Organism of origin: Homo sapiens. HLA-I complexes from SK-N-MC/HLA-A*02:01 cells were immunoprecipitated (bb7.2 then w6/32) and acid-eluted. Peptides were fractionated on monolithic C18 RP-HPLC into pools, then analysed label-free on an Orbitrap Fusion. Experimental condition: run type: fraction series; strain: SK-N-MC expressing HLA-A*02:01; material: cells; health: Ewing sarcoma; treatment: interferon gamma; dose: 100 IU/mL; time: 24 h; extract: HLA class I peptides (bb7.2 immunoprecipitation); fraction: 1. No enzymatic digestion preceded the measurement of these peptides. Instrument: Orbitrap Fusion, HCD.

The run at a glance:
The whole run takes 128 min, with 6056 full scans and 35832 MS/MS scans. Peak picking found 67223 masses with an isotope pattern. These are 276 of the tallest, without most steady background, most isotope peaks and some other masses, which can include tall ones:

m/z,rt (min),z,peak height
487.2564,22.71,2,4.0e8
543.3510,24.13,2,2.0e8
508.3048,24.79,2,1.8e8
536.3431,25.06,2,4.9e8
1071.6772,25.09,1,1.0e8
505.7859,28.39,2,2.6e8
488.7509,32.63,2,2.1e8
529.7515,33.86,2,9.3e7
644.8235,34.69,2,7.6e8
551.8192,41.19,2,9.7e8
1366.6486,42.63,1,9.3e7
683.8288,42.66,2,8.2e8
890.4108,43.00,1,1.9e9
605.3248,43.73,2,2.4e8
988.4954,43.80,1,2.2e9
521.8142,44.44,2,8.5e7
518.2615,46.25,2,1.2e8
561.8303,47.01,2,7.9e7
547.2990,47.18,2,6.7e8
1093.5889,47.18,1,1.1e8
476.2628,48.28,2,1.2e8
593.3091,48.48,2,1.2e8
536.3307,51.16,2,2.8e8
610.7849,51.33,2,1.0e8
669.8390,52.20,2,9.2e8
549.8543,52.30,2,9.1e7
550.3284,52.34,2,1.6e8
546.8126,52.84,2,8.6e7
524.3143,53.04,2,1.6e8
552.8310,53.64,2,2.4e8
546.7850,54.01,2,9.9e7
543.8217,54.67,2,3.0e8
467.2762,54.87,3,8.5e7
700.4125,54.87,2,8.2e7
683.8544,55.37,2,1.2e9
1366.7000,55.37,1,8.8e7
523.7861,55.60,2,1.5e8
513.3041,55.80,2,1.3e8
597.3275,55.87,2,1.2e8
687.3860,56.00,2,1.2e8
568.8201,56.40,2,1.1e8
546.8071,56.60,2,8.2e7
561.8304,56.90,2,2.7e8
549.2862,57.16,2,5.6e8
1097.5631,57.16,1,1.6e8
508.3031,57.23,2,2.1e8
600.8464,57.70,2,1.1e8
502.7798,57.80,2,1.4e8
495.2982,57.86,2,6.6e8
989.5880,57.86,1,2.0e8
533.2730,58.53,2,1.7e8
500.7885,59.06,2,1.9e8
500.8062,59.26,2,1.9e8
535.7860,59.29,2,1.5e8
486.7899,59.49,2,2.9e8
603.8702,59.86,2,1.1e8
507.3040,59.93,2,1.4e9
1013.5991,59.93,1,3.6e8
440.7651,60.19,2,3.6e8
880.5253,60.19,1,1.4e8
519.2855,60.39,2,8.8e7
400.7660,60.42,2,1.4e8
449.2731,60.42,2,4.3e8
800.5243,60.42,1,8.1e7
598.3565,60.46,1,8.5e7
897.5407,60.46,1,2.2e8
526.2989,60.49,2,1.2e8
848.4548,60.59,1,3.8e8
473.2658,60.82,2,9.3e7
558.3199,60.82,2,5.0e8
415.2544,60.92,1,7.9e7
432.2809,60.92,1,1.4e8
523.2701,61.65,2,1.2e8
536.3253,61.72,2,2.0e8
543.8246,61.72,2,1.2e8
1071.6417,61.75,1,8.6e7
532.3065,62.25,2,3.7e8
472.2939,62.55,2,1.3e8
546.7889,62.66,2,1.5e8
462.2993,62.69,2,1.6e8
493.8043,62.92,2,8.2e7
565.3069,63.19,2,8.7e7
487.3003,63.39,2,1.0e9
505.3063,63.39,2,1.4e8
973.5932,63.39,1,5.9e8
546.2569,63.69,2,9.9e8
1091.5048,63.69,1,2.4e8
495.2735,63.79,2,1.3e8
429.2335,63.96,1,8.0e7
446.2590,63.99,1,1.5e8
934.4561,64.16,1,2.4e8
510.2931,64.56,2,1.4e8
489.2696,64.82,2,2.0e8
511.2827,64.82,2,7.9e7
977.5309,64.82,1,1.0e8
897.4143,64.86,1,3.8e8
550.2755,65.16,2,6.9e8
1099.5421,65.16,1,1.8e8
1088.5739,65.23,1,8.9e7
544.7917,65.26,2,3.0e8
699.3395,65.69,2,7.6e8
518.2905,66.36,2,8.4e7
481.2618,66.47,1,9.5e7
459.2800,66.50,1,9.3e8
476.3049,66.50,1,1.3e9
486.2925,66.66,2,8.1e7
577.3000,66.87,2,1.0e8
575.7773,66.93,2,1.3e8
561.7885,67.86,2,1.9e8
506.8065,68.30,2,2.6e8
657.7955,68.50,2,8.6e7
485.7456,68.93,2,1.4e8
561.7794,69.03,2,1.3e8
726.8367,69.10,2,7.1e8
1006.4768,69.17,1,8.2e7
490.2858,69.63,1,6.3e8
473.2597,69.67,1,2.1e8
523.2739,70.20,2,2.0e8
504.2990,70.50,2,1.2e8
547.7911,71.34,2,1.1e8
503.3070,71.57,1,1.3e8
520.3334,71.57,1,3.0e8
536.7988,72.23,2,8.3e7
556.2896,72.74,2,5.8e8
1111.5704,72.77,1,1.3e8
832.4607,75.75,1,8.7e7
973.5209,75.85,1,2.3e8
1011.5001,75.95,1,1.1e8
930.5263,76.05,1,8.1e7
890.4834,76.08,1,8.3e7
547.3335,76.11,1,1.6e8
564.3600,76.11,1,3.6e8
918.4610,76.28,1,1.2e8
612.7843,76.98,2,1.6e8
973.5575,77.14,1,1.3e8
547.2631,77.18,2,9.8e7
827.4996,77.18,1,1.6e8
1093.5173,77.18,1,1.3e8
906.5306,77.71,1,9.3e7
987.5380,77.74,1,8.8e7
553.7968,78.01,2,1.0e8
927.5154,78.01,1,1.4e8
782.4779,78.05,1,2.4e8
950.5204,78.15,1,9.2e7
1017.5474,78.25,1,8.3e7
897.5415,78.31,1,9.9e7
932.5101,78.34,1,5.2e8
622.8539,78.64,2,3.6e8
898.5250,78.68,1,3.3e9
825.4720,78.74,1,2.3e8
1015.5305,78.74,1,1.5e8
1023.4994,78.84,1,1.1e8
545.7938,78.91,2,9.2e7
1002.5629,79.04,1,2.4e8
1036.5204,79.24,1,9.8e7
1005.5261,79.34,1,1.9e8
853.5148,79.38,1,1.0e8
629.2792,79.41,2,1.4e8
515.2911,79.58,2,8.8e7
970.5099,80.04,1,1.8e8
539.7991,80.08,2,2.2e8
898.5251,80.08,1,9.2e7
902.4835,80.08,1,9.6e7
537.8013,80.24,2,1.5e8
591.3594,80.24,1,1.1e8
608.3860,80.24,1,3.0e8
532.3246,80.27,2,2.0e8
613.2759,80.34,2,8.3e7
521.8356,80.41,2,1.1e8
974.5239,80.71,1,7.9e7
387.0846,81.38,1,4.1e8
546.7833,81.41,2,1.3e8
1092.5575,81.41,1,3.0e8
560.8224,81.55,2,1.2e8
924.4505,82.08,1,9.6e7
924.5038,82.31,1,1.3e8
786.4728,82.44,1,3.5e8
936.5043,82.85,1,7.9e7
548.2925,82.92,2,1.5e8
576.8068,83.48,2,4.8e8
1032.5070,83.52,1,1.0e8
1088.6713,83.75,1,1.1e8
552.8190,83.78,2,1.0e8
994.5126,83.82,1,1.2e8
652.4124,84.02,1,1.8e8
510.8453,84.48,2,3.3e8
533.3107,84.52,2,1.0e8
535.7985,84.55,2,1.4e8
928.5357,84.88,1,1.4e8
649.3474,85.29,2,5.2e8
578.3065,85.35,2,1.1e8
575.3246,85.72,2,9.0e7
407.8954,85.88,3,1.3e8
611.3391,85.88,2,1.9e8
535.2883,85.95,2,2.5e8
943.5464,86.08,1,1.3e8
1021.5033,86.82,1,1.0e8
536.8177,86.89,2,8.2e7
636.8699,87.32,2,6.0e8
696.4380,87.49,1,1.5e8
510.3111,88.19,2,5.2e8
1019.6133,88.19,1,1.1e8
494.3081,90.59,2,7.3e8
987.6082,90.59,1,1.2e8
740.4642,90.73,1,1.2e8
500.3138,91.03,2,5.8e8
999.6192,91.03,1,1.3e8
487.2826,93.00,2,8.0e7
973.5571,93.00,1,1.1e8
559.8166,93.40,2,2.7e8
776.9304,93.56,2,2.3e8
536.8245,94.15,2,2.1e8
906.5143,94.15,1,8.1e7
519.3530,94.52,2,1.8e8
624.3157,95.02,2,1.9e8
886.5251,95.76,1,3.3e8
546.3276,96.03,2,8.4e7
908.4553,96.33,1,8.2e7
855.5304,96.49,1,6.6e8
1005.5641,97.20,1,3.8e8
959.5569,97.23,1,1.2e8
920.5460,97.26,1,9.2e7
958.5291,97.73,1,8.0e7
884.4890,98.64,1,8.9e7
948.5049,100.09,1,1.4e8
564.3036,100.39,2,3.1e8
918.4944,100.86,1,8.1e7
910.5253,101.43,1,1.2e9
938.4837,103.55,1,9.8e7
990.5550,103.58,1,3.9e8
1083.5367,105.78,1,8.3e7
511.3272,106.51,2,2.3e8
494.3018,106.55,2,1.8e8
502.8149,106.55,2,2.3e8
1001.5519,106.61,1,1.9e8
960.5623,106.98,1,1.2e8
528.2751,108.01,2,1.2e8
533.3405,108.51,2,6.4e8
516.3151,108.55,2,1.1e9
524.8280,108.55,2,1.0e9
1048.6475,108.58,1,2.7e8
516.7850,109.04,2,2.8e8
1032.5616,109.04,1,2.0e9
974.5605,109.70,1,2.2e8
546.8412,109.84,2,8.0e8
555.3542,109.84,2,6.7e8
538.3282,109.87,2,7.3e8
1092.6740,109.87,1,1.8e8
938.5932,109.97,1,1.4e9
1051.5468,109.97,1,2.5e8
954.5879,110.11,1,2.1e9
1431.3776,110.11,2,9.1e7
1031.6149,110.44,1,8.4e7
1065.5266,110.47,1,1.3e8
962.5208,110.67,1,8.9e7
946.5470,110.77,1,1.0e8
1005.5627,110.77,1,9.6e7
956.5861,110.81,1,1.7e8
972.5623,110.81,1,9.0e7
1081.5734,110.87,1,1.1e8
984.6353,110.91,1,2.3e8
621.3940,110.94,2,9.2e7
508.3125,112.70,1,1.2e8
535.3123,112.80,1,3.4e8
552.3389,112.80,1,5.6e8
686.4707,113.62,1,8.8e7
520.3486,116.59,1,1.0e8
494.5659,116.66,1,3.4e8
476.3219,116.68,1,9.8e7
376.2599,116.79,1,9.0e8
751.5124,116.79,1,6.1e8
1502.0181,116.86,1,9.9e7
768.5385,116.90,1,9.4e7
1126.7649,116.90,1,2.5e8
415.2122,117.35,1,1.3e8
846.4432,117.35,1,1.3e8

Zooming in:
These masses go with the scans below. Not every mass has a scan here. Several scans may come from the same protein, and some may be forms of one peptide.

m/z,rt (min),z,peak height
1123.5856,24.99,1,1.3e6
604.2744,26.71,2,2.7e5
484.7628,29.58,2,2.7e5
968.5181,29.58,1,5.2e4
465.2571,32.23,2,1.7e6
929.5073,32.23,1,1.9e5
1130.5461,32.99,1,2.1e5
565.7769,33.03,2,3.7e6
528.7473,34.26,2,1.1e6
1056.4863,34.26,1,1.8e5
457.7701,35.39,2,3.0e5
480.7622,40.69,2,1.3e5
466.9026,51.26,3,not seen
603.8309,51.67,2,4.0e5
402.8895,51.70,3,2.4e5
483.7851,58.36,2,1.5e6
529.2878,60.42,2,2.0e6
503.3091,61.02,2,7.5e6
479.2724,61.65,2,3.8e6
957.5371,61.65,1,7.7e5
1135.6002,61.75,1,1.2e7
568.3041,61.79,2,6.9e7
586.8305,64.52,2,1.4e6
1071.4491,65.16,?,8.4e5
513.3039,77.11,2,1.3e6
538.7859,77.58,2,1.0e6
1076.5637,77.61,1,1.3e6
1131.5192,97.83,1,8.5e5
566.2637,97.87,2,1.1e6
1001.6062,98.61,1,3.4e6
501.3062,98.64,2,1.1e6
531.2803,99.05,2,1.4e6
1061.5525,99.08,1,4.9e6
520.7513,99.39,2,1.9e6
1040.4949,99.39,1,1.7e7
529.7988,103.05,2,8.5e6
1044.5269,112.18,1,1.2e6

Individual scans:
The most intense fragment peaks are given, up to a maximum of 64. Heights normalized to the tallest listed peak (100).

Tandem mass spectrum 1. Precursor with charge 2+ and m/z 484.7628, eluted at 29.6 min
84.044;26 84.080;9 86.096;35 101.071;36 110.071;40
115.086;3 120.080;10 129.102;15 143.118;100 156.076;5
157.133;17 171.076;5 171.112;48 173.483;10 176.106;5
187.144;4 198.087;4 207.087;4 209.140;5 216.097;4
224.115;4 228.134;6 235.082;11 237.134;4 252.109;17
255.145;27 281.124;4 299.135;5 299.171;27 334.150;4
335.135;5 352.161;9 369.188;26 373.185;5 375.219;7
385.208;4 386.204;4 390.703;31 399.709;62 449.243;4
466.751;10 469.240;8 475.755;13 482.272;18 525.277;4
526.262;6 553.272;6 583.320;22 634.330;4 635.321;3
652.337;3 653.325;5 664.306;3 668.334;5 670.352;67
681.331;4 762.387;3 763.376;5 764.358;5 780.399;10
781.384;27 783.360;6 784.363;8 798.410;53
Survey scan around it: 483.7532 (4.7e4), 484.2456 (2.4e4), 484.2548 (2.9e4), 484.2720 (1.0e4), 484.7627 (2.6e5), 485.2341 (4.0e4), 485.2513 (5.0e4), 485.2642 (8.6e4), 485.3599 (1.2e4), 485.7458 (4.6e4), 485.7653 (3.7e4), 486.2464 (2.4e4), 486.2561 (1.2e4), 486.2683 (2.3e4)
First choice: AVQSTINHV (almost certain)
Source protein: E3 SUMO-protein ligase NSE2 (NSMCE2, Q96MF7)
Interpreted peaks:
- 143.118: a2
- 670.352: y6
- 399.709: y7++
- 798.410: y7
- 171.112: b2
- 110.071: imm H
- 101.071: imm Q
- 86.096: imm L/I
- 390.703: y7-H2O++
- 299.171: b3
- 781.384: y7-NH3
- 255.145: y2
- 84.044: imm Q-NH3
- 369.188: y3
- 583.320: y5
- 482.272: y4
- 252.109: NH internal
- 475.755: precursor-H2O++
- 780.399: y7-H2O
- 352.161: y3-NH3
- 469.240: b5-H2O
- 228.134: VQ internal
- 653.325: y6-NH3
- 216.097: QS internal
- 224.115: NH-CO internal
- 386.204: b4
- 198.087: QS-H2O internal
- 449.243: y8++
- 237.134: y2-H2O
- 652.337: y6-H2O

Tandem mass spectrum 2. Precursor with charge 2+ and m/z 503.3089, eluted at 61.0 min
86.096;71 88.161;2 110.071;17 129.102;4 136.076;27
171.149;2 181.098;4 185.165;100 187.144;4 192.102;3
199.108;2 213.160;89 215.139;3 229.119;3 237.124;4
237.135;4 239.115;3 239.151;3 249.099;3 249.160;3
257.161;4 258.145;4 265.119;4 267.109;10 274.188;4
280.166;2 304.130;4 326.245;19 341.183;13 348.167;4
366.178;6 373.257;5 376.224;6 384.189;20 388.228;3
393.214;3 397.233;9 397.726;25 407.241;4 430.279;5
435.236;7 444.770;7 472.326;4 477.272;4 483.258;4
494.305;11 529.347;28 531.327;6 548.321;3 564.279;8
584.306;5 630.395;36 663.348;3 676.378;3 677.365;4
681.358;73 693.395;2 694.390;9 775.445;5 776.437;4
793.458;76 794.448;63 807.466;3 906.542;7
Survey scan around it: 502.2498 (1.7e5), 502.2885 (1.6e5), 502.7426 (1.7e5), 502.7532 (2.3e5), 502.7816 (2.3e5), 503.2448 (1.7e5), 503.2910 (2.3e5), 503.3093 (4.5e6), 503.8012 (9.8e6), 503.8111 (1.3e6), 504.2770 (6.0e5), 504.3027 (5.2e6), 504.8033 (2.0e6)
First choice: VLYTGVVRV (almost certain)
Source protein: Anaphase-promoting complex subunit 1 (ANAPC1, Q9H1A4)
Interpreted peaks:
- 185.165: a2
- 213.160: b2
- 793.458: y7
- 86.096: imm L/I
- 630.395: y6
- 529.347: y5
- 136.076: imm Y
- 494.305: precursor-H2O++
- 397.233: y7++
- 906.542: y8
- 444.770: b8++
- 376.224: b3
- 775.445: y7-H2O
- 373.257: y3
- 257.161: y2-NH3
- 477.272: b4
- 274.188: y2
- 265.119: YT internal
- 258.145: TGV internal
- 776.437: y7-NH3
- 237.124: YT-CO internal
- 472.326: y4
- 388.228: y7-H2O++

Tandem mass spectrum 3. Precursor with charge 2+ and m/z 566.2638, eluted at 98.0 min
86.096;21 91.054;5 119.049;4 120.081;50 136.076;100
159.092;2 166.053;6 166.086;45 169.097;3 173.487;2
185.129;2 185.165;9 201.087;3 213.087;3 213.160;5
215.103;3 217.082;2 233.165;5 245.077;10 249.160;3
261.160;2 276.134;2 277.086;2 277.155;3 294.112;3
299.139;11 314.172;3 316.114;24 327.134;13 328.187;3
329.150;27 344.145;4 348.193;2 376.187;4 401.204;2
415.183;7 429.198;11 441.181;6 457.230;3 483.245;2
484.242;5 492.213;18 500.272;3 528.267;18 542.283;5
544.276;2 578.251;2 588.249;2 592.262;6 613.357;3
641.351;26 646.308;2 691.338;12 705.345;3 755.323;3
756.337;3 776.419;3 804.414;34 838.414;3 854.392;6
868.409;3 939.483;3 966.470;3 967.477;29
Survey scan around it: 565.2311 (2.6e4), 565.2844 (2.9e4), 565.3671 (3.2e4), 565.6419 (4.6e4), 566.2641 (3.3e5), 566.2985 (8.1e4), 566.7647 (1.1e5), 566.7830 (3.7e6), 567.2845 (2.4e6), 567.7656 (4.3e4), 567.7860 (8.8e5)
First choice: FLDPAFFQM[+15.9949] (almost certain)
Source protein: Protein DOP1B (DOP1B, Q9Y3R5)
Interpreted peaks:
- 120.081: imm F
- 86.096: imm L/I
- 441.181: y3
- 166.053: y1
- 233.165: a2
- 376.187: b3
- 294.112: y2
- 966.470: b8
- 756.337: y6
- 838.414: b7
- 277.086: y2-NH3
- 544.276: b5
- 588.249: y4
- 261.160: b2
- 348.193: a3
Probably mixed in: IVDEAIYYF, 2+, precursor 566.78. Ions: y1 166.086, b2 213.160, b3 328.187, y2 329.150, b4 457.230, y3 492.213, b5 528.267, b6 641.351, b7 804.414, b8 967.477

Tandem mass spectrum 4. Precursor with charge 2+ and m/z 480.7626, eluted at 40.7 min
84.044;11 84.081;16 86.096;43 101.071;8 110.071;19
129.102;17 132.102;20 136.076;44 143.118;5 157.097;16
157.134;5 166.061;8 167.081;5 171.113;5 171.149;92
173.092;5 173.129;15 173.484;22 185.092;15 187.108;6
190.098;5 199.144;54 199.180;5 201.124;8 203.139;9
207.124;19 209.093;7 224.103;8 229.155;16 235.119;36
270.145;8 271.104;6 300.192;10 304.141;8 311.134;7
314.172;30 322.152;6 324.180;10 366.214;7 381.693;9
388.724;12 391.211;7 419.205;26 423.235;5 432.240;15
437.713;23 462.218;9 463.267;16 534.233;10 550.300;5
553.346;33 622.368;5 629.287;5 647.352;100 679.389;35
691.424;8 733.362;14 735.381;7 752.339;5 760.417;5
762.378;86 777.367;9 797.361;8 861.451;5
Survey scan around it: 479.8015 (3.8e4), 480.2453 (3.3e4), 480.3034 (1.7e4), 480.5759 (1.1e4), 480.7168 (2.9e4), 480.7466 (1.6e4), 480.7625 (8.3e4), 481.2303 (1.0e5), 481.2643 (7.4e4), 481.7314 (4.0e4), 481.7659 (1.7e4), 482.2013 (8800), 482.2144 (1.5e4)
First choice: VVDPSPHPL (almost certain)
Source protein: Basic leucine zipper transcriptional factor ATF-like 2 (BATF2, Q8N1L9)
Interpreted peaks:
- 647.352: y6
- 171.149: a2
- 762.378: y7
- 199.144: b2
- 86.096: imm L/I
- 235.119: PH internal
- 314.172: b3
- 419.205: PSPH internal
- 132.102: y1
- 110.071: imm H
- 207.124: PH-CO internal
- 229.155: y2
- 157.097: PS-CO internal
- 463.267: y4
- 185.092: PS internal
- 324.180: y6++
- 381.693: y7++
- 304.141: SPH-H2O internal
- 366.214: y3
- 322.152: SPH internal
- 861.451: y8
- 167.081: PS-H2O internal
- 550.300: y5

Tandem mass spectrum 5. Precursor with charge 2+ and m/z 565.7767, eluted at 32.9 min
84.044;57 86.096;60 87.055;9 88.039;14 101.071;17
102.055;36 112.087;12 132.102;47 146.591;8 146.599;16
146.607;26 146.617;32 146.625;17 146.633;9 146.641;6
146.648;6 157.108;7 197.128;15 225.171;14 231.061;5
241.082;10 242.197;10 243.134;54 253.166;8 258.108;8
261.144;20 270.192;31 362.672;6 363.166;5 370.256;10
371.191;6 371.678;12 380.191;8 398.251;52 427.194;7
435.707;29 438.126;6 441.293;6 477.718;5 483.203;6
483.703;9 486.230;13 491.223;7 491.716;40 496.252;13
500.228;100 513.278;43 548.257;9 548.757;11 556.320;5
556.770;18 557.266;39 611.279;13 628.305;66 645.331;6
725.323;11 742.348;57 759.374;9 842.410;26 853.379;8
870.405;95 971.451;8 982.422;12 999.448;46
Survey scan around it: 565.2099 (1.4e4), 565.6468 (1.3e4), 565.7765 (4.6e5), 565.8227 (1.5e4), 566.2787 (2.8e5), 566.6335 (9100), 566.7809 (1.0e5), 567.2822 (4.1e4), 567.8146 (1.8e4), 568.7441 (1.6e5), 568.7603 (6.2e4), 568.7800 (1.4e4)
First choice: RLQDDNQEL (almost certain)
Source protein: Coiled-coil domain-containing protein 85C (CCDC85C, A6NKD9)
Interpreted peaks:
- 500.228: b8++
- 870.405: b7
- 628.305: b5
- 86.096: imm L/I
- 742.348: b6
- 84.044: imm E-H2O
- 243.134: y2-H2O
- 398.251: b3
- 132.102: y1
- 999.448: b8
- 513.278: b4
- 491.716: b8-NH3++
- 557.266: precursor-NH3++
- 102.055: imm E
- 270.192: b2
- 435.707: b7++
- 842.410: a7
- 261.144: y2
- 556.770: precursor-H2O++
- 101.071: imm Q
- 88.039: imm D
- 496.252: b4-NH3
- 611.279: b5-NH3
- 982.422: b8-NH3
- 371.678: b6++
- 112.087: imm R-NH3
- 725.323: b6-NH3
- 242.197: a2
- 370.256: a3
- 87.055: imm N
- 853.379: b7-NH3
- 253.166: b2-NH3
- 258.108: QE internal
- 971.451: a8
- 427.194: b7-NH3++
- 491.223: b8-H2O++
- 371.191: y3-H2O
- 362.672: b6-H2O++
- 231.061: DD internal
- 363.166: b6-NH3++

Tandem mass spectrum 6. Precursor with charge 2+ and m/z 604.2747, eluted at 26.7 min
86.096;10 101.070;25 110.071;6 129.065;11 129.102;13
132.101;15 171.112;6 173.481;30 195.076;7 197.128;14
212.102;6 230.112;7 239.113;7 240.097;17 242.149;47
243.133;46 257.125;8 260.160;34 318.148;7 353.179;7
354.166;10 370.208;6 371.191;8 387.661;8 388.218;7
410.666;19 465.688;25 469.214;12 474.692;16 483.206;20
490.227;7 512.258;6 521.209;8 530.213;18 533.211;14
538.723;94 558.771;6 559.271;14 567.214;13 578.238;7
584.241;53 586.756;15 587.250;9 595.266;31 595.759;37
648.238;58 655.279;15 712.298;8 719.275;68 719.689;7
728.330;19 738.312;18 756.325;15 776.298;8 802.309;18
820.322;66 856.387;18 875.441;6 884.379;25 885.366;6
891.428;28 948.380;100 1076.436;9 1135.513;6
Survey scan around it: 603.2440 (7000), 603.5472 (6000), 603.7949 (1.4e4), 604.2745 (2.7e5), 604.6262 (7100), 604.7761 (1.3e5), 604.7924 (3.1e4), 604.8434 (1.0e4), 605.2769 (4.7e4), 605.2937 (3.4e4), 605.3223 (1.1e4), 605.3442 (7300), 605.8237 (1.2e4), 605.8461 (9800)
First choice: RM[+15.9949]NDDATQQL (highly likely)
Source protein: Copine-4 (CPNE4, Q96A23)
Interpreted peaks:
- 948.380: b8
- 538.723: b9++
- 719.275: b6
- 820.322: b7
- 648.238: b5
- 584.241: b5-CH4SO
- 242.149: y2-H2O
- 243.133: y2-NH3
- 595.759: precursor-NH3++
- 260.160: y2
- 595.266: precursor-H2O++
- 884.379: b8-CH4SO
- 101.070: imm Q
- 465.688: b8-H2O++
- 410.666: b7++
- 802.309: b7-H2O
- 530.213: b9-NH3++
- 474.692: b8++
- 756.325: b7-CH4SO
- 655.279: b6-CH4SO
- 132.101: y1
- 533.211: b4
- 469.214: b4-CH4SO
- 86.096: imm L/I
- 1076.436: b9
- 371.191: y3-NH3
- 257.125: QQ internal
- 230.112: TQ internal
- 388.218: y3
- 370.208: y3-H2O
- 212.102: TQ-H2O internal

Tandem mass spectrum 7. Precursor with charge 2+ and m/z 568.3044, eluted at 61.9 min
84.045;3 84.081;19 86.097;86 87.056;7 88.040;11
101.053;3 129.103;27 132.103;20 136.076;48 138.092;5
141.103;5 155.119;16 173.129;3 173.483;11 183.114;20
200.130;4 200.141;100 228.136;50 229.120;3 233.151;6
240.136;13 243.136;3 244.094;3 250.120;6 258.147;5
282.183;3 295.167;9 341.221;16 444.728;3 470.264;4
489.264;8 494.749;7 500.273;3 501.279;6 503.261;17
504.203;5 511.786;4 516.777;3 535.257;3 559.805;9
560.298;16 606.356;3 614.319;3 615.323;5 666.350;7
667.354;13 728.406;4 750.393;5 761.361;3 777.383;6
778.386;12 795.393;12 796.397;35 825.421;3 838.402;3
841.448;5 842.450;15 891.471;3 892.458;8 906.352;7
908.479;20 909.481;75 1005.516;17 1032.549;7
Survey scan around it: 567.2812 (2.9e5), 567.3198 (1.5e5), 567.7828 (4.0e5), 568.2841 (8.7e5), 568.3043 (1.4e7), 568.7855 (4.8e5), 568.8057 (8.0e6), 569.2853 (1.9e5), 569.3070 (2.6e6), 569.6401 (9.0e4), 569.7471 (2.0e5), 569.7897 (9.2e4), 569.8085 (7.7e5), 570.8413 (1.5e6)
First choice: NLLEKENYL (almost certain)
Source protein: Plakophilin-2 (PKP2, Q99959)
Interpreted peaks:
- 200.141: a2
- 86.097: imm L/I
- 228.136: b2
- 136.076: imm Y
- 132.103: y1
- 908.479: y7
- 84.081: imm K-NH3
- 341.221: b3
- 240.136: EK-H2O internal
- 795.393: y6
- 295.167: y2
- 87.056: a1
- 666.350: y5
- 777.383: y6-H2O
- 258.147: EK internal
- 841.448: b7
- 470.264: b4
- 500.273: LEKE internal
- 243.136: LE internal
- 244.094: EN internal
- 535.257: KENY internal
- 84.045: imm E-H2O

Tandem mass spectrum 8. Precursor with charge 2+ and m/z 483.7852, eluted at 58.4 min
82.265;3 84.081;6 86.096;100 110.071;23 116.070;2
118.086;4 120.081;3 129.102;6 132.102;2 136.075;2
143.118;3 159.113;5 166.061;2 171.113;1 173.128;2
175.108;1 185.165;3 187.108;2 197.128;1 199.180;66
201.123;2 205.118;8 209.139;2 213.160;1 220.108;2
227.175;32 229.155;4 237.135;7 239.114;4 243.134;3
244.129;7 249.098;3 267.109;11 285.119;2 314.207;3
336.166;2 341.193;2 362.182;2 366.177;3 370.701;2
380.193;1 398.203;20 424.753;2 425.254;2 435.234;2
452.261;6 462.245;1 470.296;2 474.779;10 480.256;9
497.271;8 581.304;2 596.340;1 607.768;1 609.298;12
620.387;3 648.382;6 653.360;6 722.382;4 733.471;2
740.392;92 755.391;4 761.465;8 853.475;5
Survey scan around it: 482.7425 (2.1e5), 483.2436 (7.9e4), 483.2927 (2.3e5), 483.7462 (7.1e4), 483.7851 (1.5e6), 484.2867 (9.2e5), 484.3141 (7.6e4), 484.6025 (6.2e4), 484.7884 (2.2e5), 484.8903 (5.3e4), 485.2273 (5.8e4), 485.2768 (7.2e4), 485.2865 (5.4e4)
First choice: LISGVVHEI (almost certain)
Source protein: Membrane-bound transcription factor site-2 protease (MBTPS2, O43462)
Interpreted peaks:
- 86.096: imm L/I
- 740.392: y7
- 199.180: a2
- 227.175: b2
- 110.071: imm H
- 398.203: y3
- 267.109: HE internal
- 474.779: precursor-H2O++
- 497.271: y4
- 244.129: SGV internal
- 237.135: VH internal
- 653.360: y6
- 853.475: y8
- 239.114: HE-CO internal
- 722.382: y7-H2O
- 249.098: HE-H2O internal
- 366.177: VHE internal
- 243.134: y2-H2O
- 314.207: b3
- 132.102: y1
- 201.123: IS internal
- 173.128: IS-CO internal
- 470.296: b5
- 209.139: VH-CO internal
- 370.701: y7++
- 380.193: y3-H2O
- 596.340: y5

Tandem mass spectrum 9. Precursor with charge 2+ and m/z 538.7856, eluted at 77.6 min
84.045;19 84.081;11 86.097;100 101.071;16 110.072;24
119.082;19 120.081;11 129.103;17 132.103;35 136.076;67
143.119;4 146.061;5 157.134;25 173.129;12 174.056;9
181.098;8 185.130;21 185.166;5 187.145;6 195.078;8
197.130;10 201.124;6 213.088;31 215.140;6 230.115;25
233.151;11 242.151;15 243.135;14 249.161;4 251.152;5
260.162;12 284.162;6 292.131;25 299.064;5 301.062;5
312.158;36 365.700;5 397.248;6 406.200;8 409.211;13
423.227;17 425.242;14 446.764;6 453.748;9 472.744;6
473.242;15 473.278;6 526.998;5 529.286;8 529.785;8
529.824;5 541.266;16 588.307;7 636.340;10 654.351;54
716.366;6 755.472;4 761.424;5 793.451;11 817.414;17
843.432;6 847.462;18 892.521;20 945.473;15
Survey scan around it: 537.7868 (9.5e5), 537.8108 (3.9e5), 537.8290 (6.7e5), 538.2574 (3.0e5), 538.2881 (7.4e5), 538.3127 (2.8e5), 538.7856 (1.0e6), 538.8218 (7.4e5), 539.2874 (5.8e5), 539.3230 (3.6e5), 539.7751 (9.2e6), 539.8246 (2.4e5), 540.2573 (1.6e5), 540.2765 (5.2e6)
First choice: TQPDVIYQI (almost certain)
Source protein: Methionine synthase (MTR, Q99707)
Interpreted peaks:
- 86.097: imm L/I
- 136.076: imm Y
- 654.351: b6
- 312.158: PDV internal
- 132.103: y1
- 213.088: b2-NH3
- 230.115: b2
- 292.131: YQ internal
- 84.045: imm Q-NH3
- 847.462: y7
- 817.414: b7
- 423.227: y3
- 101.071: imm Q
- 541.266: b5
- 242.151: y2-H2O
- 945.473: b8
- 425.242: PDVI internal
- 243.135: y2-NH3
- 260.162: y2
- 636.340: b6-H2O
- 529.785: precursor-H2O++
- 406.200: y3-NH3
- 588.307: PDVIY internal
- 716.366: PDVIYQ internal

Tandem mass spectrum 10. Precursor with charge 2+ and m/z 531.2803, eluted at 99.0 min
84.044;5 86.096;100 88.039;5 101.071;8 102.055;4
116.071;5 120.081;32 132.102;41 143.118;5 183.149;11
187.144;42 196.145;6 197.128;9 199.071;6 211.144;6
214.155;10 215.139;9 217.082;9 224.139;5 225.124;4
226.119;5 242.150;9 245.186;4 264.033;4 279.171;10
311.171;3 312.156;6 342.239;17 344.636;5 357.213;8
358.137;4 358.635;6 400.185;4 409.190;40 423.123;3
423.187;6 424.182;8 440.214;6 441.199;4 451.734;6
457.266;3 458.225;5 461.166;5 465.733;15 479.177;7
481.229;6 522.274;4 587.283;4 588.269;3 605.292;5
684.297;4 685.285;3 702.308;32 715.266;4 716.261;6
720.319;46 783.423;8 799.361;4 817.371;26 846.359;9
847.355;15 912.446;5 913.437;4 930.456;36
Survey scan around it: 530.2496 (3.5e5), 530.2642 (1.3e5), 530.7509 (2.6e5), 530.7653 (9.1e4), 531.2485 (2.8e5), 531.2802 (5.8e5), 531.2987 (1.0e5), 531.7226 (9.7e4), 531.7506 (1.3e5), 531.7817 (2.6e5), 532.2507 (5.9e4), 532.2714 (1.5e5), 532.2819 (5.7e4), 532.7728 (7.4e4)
First choice: QLSEFDPLL (almost certain)
Source protein: E3 ubiquitin-protein ligase RNF31 (RNF31, Q96EP0)
Interpreted peaks:
- 86.096: imm L/I
- 720.319: b6
- 132.102: y1
- 930.456: b8
- 120.081: imm F
- 702.308: b6-H2O
- 817.371: b7
- 342.239: y3
- 183.149: PL-CO internal
- 214.155: a2
- 217.082: SE internal
- 242.150: b2
- 101.071: a1
- 479.177: SEFD internal
- 199.071: SE-H2O internal
- 211.144: PL internal
- 440.214: b4-H2O
- 312.156: b3-NH3
- 84.044: imm E-H2O
- 605.292: b5
- 912.446: b8-H2O
- 458.225: b4
- 224.139: b2-H2O
- 88.039: imm D
- 587.283: b5-H2O
- 245.186: y2
- 441.199: b4-NH3
- 913.437: b8-NH3
- 102.055: imm E
- 225.124: b2-NH3
- 522.274: precursor-H2O++
- 799.361: b7-H2O
- 588.269: b5-NH3
- 311.171: b3-H2O
- 457.266: y4

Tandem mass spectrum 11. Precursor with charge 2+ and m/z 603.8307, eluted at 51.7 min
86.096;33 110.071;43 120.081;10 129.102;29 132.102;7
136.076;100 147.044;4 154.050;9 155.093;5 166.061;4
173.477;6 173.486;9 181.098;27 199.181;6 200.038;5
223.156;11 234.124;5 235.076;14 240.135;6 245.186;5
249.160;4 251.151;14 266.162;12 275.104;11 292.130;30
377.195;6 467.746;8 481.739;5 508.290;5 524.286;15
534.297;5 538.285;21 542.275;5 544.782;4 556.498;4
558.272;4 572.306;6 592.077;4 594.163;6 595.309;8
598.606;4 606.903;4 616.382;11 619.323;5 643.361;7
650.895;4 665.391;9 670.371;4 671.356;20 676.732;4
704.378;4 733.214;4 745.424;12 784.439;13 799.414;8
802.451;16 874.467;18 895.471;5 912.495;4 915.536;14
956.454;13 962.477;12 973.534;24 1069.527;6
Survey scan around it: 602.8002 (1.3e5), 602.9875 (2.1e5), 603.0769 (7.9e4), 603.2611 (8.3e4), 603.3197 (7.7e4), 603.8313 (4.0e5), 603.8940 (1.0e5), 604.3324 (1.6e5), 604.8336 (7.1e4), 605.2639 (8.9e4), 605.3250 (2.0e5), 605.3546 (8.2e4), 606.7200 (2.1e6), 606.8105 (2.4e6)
First choice: YQIHKEYLL (almost certain)
Source protein: Methionine synthase (MTR, Q99707)
Interpreted peaks:
- 136.076: imm Y
- 110.071: imm H
- 86.096: imm L/I
- 292.130: b2
- 538.285: b8++
- 802.451: y6
- 915.536: y7
- 251.151: IH internal
- 784.439: y6-H2O
- 962.477: b7
- 266.162: HK internal
- 223.156: IH-CO internal
- 275.104: b2-NH3
- 665.391: y5
- 799.414: b6
- 132.102: y1
- 534.297: KEYL internal
- 245.186: y2
- 481.739: b7++
- 542.275: b4
- 508.290: IHKE internal
- 558.272: HKEY internal
- 670.371: b5

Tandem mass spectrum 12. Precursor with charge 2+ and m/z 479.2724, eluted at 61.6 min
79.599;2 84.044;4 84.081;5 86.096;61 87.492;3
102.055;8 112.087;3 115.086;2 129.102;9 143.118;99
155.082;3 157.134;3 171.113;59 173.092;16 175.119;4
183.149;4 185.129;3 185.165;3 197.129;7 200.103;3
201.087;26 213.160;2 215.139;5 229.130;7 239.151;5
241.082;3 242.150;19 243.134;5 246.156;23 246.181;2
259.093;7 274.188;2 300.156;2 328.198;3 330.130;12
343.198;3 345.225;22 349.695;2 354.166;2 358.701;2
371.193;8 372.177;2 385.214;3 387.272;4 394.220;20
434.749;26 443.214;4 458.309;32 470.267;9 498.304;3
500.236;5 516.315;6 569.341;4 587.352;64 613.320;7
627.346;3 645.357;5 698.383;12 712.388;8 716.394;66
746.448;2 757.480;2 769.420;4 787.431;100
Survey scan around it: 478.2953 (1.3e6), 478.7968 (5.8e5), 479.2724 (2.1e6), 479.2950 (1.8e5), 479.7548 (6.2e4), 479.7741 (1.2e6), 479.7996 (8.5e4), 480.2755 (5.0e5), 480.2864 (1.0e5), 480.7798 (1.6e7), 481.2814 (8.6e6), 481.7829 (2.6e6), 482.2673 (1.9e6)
First choice: GLAEELVRA (almost certain)
Source protein: Pyruvate carboxylase, mitochondrial (PC, P11498)
Interpreted peaks:
- 787.431: y7
- 143.118: a2
- 716.394: y6
- 587.352: y5
- 86.096: imm L/I
- 171.113: b2
- 458.309: y4
- 434.749: b8++
- 201.087: AE internal
- 246.156: y2
- 345.225: y3
- 394.220: y7++
- 242.150: b3
- 173.092: AE-CO internal
- 698.383: y6-H2O
- 330.130: AEE internal
- 470.267: precursor-H2O++
- 371.193: b4
- 102.055: imm E
- 712.388: b7
- 259.093: EE internal
- 613.320: b6
- 229.130: y2-NH3
- 500.236: b5
- 243.134: EL internal
- 215.139: EL-CO internal
- 569.341: y5-H2O
- 84.044: imm E-H2O
- 769.420: y7-H2O
- 443.214: LAEE internal
- 185.165: LV-CO internal
- 343.198: a4
- 498.304: ELVR internal
- 157.134: LA-CO internal
- 385.214: y7-H2O++
- 112.087: imm R-NH3
- 328.198: y3-NH3
- 185.129: LA internal
- 241.082: EE-H2O internal
- 372.177: EEL internal
- 349.695: y6-H2O++
- 213.160: LV internal
- 354.166: EEL-H2O internal
- 358.701: y6++

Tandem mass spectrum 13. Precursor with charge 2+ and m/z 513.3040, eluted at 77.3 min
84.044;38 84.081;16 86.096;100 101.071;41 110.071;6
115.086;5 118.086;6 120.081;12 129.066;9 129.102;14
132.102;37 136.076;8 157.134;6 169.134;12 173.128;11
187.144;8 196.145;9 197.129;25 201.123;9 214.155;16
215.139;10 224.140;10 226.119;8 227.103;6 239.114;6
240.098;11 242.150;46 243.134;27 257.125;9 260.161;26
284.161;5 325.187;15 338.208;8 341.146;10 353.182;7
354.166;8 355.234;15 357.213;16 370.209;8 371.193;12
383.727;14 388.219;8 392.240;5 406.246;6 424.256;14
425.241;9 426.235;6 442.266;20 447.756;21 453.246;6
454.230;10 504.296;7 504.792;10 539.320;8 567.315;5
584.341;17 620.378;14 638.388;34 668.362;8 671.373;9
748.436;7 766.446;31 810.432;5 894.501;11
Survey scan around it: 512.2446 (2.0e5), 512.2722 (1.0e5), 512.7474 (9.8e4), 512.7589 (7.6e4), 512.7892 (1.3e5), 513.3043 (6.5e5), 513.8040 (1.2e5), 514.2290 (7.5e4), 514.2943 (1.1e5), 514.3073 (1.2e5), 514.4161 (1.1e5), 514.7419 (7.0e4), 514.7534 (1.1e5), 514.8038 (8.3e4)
First choice: QLISPVQQL (almost certain)
Source protein: Membrane-bound transcription factor site-2 protease (MBTPS2, O43462)
Interpreted peaks:
- 86.096: imm L/I
- 242.150: b2
- 101.071: a1
- 84.044: imm Q-NH3
- 132.102: y1
- 638.388: b6
- 766.446: b7
- 243.134: y2-NH3
- 260.161: y2
- 197.129: PV internal
- 442.266: b4
- 584.341: y5
- 214.155: a2
- 325.187: PVQ internal
- 355.234: b3
- 424.256: b4-H2O
- 620.378: b6-H2O
- 169.134: PV-CO internal
- 371.193: y3-NH3
- 894.501: b8
- 173.128: IS-CO internal
- 224.140: b2-H2O
- 504.792: precursor-NH3++
- 201.123: IS internal
- 425.241: b4-NH3
- 257.125: QQ internal
- 671.373: y6
- 539.320: b5
- 370.209: y3-H2O
- 388.219: y3
- 338.208: b3-NH3
- 748.436: b7-H2O
- 504.296: precursor-H2O++
- 453.246: PVQQ internal
- 284.161: SPV internal
- 567.315: y5-NH3

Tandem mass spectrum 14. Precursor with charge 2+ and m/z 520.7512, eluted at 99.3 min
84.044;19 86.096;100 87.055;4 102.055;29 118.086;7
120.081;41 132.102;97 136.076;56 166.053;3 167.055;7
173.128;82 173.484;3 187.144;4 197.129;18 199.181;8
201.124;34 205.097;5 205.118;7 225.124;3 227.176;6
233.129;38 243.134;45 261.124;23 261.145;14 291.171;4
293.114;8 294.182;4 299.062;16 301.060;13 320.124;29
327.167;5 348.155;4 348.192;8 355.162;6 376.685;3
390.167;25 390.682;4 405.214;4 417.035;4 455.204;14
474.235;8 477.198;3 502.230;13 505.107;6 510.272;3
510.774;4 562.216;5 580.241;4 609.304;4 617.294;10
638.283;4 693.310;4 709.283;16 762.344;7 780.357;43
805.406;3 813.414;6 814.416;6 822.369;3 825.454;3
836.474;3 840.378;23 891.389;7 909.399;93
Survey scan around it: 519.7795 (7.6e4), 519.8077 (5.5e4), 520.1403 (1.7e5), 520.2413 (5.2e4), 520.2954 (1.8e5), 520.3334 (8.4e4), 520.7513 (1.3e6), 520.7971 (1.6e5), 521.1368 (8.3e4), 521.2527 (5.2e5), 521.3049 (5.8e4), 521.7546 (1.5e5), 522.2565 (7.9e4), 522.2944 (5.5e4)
First choice: SLFGDPYEL (almost certain)
Source protein: PHD and RING finger domain-containing protein 1 (PHRF1, Q9P1Y6)
Interpreted peaks:
- 86.096: imm L/I
- 132.102: y1
- 909.399: b8
- 173.128: a2
- 136.076: imm Y
- 243.134: y2-H2O
- 780.357: b7
- 120.081: imm F
- 233.129: PY-CO internal
- 201.124: b2
- 102.055: imm E
- 320.124: FGD internal
- 390.167: PYE internal
- 840.378: y7
- 261.124: PY internal
- 84.044: imm E-H2O
- 261.145: y2
- 502.230: b5-H2O
- 617.294: b6
- 348.192: b3
- 293.114: YE internal
- 891.389: b8-H2O
- 762.344: b7-H2O
- 205.097: FG internal
- 693.310: y6
- 405.214: b4
- 822.369: y7-H2O

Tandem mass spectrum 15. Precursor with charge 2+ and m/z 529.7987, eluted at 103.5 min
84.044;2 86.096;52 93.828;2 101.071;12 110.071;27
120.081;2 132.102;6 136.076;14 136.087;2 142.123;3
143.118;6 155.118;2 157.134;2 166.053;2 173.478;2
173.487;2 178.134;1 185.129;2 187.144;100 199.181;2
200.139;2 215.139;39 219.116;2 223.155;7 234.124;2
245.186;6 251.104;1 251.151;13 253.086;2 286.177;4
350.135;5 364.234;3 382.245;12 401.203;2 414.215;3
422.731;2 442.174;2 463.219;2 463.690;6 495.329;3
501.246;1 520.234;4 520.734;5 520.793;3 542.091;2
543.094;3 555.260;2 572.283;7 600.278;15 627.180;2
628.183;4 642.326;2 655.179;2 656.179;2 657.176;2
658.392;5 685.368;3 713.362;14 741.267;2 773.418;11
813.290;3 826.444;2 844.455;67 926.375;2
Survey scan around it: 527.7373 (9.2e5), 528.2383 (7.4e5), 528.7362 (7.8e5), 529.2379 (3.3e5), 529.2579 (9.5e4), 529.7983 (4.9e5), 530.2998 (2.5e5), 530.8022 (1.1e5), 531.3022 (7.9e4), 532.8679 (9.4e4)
First choice: TLADYLHLL (almost certain)
Source protein: Phosphopantothenate--cysteine ligase (PPCS, Q9HAB8)
Interpreted peaks:
- 187.144: a2
- 844.455: y7
- 86.096: imm L/I
- 215.139: b2
- 110.071: imm H
- 136.076: imm Y
- 251.151: LH internal
- 382.245: y3
- 773.418: y6
- 223.155: LH-CO internal
- 132.102: y1
- 245.186: y2
- 350.135: ADY internal
- 658.392: y5
- 286.177: b3
- 520.793: precursor-H2O++
- 495.329: y4
- 364.234: y3-H2O
- 414.215: YLH internal
- 826.444: y7-H2O
- 157.134: LA-CO internal
- 401.203: b4
- 185.129: LA internal
- 463.219: LADY internal
- 422.731: y7++

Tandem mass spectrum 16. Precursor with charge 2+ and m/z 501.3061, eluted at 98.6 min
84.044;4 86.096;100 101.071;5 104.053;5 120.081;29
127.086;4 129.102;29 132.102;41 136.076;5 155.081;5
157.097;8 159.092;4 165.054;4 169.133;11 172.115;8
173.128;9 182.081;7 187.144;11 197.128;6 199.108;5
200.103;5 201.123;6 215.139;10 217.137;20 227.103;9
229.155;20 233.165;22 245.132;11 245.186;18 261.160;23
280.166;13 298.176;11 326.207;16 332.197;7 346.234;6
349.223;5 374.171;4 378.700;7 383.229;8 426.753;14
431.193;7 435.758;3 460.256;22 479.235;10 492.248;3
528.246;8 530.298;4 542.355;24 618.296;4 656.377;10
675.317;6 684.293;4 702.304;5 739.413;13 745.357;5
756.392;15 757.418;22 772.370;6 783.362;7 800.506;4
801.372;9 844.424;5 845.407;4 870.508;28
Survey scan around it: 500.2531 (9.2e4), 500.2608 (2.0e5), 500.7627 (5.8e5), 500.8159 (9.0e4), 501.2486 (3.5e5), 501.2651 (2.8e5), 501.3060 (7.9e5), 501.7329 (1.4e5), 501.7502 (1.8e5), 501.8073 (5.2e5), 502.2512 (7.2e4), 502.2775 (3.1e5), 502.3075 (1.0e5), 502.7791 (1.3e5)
First choice: FLAQPVTLL (almost certain)
Source protein: Treacle protein (TCOF1, Q13428)
Interpreted peaks:
- 86.096: imm L/I
- 132.102: y1
- 120.081: imm F
- 870.508: b8
- 542.355: y5
- 261.160: b2
- 460.256: b4
- 233.165: a2
- 757.418: b7
- 245.186: y2
- 739.413: b7-H2O
- 280.166: PVT-H2O internal
- 187.144: TL-CO internal
- 298.176: PVT internal
- 169.133: PV-CO internal
- 656.377: b6
- 215.139: TL internal
- 173.128: VT-CO internal
- 332.197: b3
- 201.123: VT internal
- 197.128: PV internal
- 346.234: y3
- 101.071: imm Q
- 200.103: AQ internal
- 84.044: imm Q-NH3

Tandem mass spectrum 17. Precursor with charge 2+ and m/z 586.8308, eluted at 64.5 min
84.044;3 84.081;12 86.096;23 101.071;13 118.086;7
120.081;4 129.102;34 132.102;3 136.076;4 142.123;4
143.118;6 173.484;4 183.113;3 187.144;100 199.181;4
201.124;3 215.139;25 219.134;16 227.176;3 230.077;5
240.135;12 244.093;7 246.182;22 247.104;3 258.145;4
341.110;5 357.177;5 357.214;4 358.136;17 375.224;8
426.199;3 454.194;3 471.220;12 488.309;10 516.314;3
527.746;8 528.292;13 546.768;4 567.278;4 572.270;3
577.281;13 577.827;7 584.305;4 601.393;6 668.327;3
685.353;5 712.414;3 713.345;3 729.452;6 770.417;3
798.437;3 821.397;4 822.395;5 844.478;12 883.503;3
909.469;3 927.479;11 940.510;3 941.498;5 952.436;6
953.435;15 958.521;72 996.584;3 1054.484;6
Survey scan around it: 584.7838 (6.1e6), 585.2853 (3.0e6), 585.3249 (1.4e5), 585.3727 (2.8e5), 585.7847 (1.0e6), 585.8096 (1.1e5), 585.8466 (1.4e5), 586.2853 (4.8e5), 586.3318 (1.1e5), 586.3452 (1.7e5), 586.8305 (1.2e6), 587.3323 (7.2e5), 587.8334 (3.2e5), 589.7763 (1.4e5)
First choice: TLNDQLLEKV (almost certain)
Source protein: Coatomer subunit gamma-2 (COPG2, Q9UBF2)
Interpreted peaks:
- 187.144: a2
- 958.521: y8
- 215.139: b2
- 86.096: imm L/I
- 246.182: y2
- 358.136: NDQ internal
- 101.071: imm Q
- 528.292: b9++
- 84.081: imm K-NH3
- 240.135: EK-H2O internal
- 844.478: y7
- 471.220: LNDQ internal
- 927.479: b8
- 488.309: y4
- 375.224: y3
- 244.093: DQ internal
- 577.827: precursor-H2O++
- 118.086: y1
- 729.452: y6
- 601.393: y5
- 685.353: b6
- 941.498: y8-NH3
- 357.177: DQL internal
- 230.077: ND internal
- 199.181: LL-CO internal
- 357.214: y3-H2O
- 258.145: EK internal
- 798.437: b7
- 84.044: imm E-H2O
- 940.510: y8-H2O
- 227.176: LL internal
- 909.469: b8-H2O
- 426.199: b4-H2O
- 668.327: b6-NH3
- 572.270: b5

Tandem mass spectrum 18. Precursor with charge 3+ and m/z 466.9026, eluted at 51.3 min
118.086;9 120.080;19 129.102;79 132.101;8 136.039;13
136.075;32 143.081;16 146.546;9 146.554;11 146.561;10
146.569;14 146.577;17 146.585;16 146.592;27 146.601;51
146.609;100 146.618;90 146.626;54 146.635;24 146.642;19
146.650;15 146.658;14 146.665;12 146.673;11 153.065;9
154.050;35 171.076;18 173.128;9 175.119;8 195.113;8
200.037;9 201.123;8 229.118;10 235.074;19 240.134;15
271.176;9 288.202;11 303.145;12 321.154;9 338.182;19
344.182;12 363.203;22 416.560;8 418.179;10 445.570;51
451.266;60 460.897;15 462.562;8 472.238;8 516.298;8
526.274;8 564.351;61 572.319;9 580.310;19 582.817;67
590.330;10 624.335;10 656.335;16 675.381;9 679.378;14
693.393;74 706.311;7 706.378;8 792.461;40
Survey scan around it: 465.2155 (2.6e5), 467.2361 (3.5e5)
First choice: SM[+15.9949]DEKVELYRI (almost certain)
Source protein: Cytochrome c oxidase subunit 4 isoform 1, mitochondrial (COX4I1, P13073)
Interpreted peaks:
- 693.393: y5
- 582.817: y9++
- 564.351: y4
- 451.266: y3
- 445.570: precursor-CH4SO+++
- 792.461: y6
- 136.075: imm Y
- 235.074: b2
- 171.076: b2-CH4SO
- 656.335: y10++
- 460.897: precursor-H2O+++
- 288.202: y2
- 624.335: y10-CH4SO++
- 418.179: b7++
- 675.381: y5-H2O
- 271.176: y2-NH3
- 132.101: y1
- 516.298: y8-H2O++
- 472.238: DEKV internal
- 706.311: b6

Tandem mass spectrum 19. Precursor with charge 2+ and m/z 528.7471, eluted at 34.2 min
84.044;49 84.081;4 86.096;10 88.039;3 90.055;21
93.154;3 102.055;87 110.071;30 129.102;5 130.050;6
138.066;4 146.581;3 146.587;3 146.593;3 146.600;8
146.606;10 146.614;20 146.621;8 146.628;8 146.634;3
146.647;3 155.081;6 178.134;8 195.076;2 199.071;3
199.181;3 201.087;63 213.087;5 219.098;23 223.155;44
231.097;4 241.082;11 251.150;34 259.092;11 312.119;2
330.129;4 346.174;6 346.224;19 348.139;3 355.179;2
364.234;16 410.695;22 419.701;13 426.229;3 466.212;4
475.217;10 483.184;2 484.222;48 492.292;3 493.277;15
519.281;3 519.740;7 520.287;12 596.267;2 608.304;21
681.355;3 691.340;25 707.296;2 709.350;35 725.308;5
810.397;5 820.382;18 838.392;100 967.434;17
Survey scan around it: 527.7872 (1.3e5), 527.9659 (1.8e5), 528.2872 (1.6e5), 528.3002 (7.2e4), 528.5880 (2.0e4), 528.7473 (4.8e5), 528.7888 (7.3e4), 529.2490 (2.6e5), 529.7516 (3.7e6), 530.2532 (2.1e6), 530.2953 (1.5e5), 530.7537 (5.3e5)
First choice: HIIEDTEEA (almost certain)
Source protein: Methionine synthase (MTR, Q99707)
Interpreted peaks:
- 838.392: b7
- 102.055: imm E
- 201.087: y2-H2O
- 84.044: imm E-H2O
- 484.222: b8++
- 223.155: a2
- 709.350: b6
- 251.150: b2
- 110.071: imm H
- 691.340: b6-H2O
- 219.098: y2
- 410.695: b7-H2O++
- 90.055: y1
- 608.304: b5
- 346.224: b3-H2O
- 820.382: b7-H2O
- 967.434: b8
- 364.234: b3
- 493.277: b4
- 419.701: b7++
- 259.092: EE internal
- 241.082: EE-H2O internal
- 86.096: imm L/I
- 475.217: b8-H2O++
- 519.740: precursor-H2O++
- 346.174: b6-H2O++
- 810.397: a7
- 213.087: TE-H2O internal
- 231.097: TE internal
- 330.129: y3-H2O
- 88.039: imm D
- 681.355: a6
- 348.139: y3
- 355.179: b6++

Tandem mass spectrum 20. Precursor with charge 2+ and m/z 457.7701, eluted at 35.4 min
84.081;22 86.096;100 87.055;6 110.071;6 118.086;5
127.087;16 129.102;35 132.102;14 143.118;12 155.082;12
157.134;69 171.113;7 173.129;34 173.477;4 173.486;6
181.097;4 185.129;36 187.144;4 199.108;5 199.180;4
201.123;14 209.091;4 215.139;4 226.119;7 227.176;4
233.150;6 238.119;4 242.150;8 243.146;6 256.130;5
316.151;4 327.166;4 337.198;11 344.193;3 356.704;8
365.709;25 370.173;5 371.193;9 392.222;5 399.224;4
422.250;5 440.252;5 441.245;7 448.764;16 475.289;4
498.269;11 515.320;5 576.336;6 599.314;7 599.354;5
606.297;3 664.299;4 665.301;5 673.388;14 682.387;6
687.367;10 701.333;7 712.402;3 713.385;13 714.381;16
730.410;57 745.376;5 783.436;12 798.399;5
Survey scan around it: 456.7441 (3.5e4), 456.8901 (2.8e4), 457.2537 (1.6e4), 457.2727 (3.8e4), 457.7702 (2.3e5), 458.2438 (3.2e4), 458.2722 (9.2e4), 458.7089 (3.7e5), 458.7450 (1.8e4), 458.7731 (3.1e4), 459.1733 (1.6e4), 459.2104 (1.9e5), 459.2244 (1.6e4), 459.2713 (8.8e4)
First choice: ALGPTNKTL (almost certain)
Source protein: Methionine synthase (MTR, Q99707)
Interpreted peaks:
- 86.096: imm L/I
- 157.134: a2
- 730.410: y7
- 185.129: b2
- 365.709: y7++
- 84.081: imm K-NH3
- 448.764: precursor-H2O++
- 127.087: GP-CO internal
- 673.388: y6
- 132.102: y1
- 713.385: y7-NH3
- 155.082: GP internal
- 783.436: b8
- 143.118: LG-CO internal
- 337.198: y6++
- 356.704: y7-H2O++
- 242.150: b3
- 171.113: LG internal
- 441.245: PTNK internal
- 576.336: y5
- 233.150: y2
- 87.055: imm N
- 243.146: NK internal
- 682.387: b7
- 422.250: y8++
- 392.222: b8++
- 440.252: b5
- 199.108: PT internal
- 370.173: GPTN internal
- 256.130: GPT internal
- 215.139: y2-H2O
- 181.097: PT-H2O internal
- 475.289: y4
- 238.119: GPT-H2O internal
- 712.402: y7-H2O
- 344.193: TNK internal

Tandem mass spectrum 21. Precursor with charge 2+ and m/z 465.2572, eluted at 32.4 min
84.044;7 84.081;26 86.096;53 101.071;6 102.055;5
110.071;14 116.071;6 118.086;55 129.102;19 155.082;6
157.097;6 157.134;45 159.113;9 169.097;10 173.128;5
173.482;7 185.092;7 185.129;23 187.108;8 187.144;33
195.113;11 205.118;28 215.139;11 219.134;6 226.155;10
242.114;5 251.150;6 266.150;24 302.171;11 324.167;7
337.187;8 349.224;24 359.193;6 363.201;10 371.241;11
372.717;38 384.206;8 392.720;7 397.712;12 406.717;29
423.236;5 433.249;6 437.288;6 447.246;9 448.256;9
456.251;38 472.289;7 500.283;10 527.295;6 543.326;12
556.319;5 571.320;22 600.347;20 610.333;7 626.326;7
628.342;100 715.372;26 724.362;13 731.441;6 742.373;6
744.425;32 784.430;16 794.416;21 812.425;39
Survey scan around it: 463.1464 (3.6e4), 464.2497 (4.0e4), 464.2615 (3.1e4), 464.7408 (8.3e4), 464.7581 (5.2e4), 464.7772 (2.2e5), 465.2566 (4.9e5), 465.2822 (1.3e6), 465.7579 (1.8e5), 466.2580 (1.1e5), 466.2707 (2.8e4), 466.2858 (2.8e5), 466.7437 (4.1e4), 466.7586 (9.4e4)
First choice: TLREAGPSV (almost certain)
Source protein: Plakophilin-2 (PKP2, Q99959)
Interpreted peaks:
- 628.342: b6
- 118.086: y1
- 86.096: imm L/I
- 812.425: b8
- 456.251: precursor-H2O++
- 187.144: a2
- 406.717: b8++
- 205.118: y2
- 715.372: y7
- 571.320: b5
- 794.416: b8-H2O
- 600.347: a6
- 784.430: a8
- 397.712: b8-H2O++
- 543.326: a5
- 371.241: b3
- 215.139: b2
- 302.171: y3
- 363.201: b7++
- 500.283: b4
- 187.108: y2-H2O
- 610.333: b6-H2O
- 84.044: imm E-H2O
- 472.289: a4
- 185.092: PS internal
- 359.193: y4
- 157.097: PS-CO internal
- 155.082: GP internal
- 102.055: imm E
- 242.114: GPS internal

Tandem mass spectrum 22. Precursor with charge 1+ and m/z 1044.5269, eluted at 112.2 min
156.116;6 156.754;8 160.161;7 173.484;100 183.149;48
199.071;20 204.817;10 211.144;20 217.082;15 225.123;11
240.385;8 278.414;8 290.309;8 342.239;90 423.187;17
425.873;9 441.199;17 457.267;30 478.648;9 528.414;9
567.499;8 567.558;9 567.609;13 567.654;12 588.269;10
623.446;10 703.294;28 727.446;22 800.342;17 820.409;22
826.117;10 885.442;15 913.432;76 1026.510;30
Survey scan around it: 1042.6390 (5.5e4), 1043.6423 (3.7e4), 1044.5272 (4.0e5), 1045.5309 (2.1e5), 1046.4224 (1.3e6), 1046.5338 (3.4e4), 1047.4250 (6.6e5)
Relative to scan 10, this peptide measures about 17.03 Da lighter. Shared peaks include scan 10's y3 and y4. Shifted by that mass: scan 10's b2 to 225.123, b4 to 441.199, b5 to 588.269, b6 to 703.294, b7 to 800.342.
First choice: [-17.0265]-QLSEFDPLL (almost certain)
Source protein: E3 ubiquitin-protein ligase RNF31 (RNF31, Q96EP0)
Interpreted peaks:
- 342.239: y3
- 913.432: b8
- 183.149: PL-CO internal
- 1026.510: precursor-H2O
- 457.267: y4
- 703.294: b6
- 820.409: y7
- 211.144: PL internal
- 199.071: SE-H2O internal
- 800.342: b7
- 441.199: b4
- 423.187: b4-H2O
- 217.082: SE internal
- 885.442: a8
- 225.123: b2
- 588.269: b5

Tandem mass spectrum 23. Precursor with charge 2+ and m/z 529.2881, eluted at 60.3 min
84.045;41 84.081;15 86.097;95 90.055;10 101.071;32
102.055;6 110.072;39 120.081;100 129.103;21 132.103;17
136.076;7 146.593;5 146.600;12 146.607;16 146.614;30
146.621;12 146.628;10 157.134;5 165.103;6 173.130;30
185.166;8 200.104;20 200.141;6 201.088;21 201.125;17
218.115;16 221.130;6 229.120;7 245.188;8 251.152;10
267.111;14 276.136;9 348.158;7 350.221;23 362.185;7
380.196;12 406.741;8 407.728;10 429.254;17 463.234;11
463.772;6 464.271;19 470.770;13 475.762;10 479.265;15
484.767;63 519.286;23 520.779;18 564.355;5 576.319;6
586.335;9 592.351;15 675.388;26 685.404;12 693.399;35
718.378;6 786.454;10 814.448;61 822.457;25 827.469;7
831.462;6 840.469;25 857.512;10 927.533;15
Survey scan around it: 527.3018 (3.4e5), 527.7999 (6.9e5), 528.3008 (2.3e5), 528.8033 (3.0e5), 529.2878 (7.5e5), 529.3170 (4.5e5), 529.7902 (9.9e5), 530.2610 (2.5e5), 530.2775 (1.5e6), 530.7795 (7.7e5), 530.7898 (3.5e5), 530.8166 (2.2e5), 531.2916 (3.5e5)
First choice: VLHELTFQA (almost certain)
Source protein: Syntaxin-binding protein 3 (STXBP3, O00186) (or a close relative)
Interpreted peaks:
- 120.081: imm F
- 86.097: imm L/I
- 484.767: b8++
- 84.045: imm E-H2O
- 110.072: imm H
- 693.399: b6
- 101.071: imm Q
- 675.388: b6-H2O
- 822.457: b7-H2O
- 840.469: b7
- 350.221: b3
- 201.088: y2-NH3
- 200.104: y2-H2O
- 520.779: precursor-NH3++
- 218.115: y2
- 479.265: b4
- 592.351: b5
- 267.111: HE internal
- 380.196: LHE internal
- 475.762: b8-H2O++
- 90.055: y1
- 251.152: LH internal
- 276.136: FQ internal
- 185.166: a2
- 348.158: y3-NH3
- 362.185: LHE-H2O internal
- 102.055: imm E
- 564.355: a5

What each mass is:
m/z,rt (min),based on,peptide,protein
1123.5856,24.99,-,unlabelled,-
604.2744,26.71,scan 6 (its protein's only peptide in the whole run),RM[+15.9949]NDDATQQL,CPNE4 (rests on one peptide)
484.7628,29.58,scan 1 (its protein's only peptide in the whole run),AVQSTINHV,NSMCE2 (rests on one peptide)
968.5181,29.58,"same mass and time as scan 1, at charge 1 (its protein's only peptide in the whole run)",AVQSTINHV,NSMCE2 (rests on one peptide)
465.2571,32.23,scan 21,TLREAGPSV,PKP2
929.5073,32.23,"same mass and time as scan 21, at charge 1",TLREAGPSV,PKP2
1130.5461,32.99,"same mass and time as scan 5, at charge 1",RLQDDNQEL,CCDC85C
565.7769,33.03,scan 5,RLQDDNQEL,CCDC85C
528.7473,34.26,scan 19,HIIEDTEEA,MTR
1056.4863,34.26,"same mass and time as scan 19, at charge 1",HIIEDTEEA,MTR
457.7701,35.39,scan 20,ALGPTNKTL,MTR
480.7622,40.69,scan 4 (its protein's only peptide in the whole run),VVDPSPHPL,BATF2 (rests on one peptide)
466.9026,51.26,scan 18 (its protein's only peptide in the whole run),SM[+15.9949]DEKVELYRI,COX4I1 (rests on one peptide)
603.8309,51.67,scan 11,YQIHKEYLL,MTR
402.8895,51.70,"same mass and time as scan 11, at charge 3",YQIHKEYLL,MTR
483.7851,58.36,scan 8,LISGVVHEI,MBTPS2
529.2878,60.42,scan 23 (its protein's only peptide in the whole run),VLHELTFQA,STXBP3 (or a close relative) (rests on one peptide)
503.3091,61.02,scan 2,VLYTGVVRV,ANAPC1
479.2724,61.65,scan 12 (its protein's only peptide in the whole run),GLAEELVRA,PC (rests on one peptide)
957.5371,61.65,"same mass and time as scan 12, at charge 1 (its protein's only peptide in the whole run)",GLAEELVRA,PC (rests on one peptide)
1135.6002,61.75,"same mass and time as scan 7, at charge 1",NLLEKENYL,PKP2
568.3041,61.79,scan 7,NLLEKENYL,PKP2
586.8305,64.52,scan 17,TLNDQLLEKV,COPG2
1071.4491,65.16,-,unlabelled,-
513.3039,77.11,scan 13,QLISPVQQL,MBTPS2
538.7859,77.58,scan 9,TQPDVIYQI,MTR
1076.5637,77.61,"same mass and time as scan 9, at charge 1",TQPDVIYQI,MTR
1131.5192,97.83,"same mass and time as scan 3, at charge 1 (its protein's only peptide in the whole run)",FLDPAFFQM[+15.9949],DOP1B (rests on one peptide)
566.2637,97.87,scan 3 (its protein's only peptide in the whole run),FLDPAFFQM[+15.9949],DOP1B (rests on one peptide)
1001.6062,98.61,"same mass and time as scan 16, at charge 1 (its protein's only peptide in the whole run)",FLAQPVTLL,TCOF1 (rests on one peptide)
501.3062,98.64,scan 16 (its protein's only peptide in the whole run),FLAQPVTLL,TCOF1 (rests on one peptide)
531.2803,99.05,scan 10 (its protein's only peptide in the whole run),QLSEFDPLL,RNF31 (rests on one peptide)
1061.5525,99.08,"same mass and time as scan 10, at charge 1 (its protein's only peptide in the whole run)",QLSEFDPLL,RNF31 (rests on one peptide)
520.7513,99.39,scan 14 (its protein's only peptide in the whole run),SLFGDPYEL,PHRF1 (rests on one peptide)
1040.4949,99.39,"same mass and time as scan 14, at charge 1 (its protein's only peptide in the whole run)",SLFGDPYEL,PHRF1 (rests on one peptide)
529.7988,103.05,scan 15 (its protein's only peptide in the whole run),TLADYLHLL,PPCS (rests on one peptide)
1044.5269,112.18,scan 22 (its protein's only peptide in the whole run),[-17.0265]-QLSEFDPLL,RNF31 (rests on one peptide)

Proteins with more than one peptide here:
- Scans 7 and 21: 2 peptides of Plakophilin-2 (PKP2, Q99959). These scans cover residues 254-262 and 300-308 of its 881 residues.
- Scans 8 and 13: 2 peptides of Membrane-bound transcription factor site-2 protease (MBTPS2, O43462). These scans cover residues 165-173 and 210-218 of its 519 residues.
- Scans 9, 11, 19 and 20: 4 peptides of Methionine synthase (MTR, Q99707). These scans cover residues 73-87, 145-153 and 686-694 of its 1265 residues.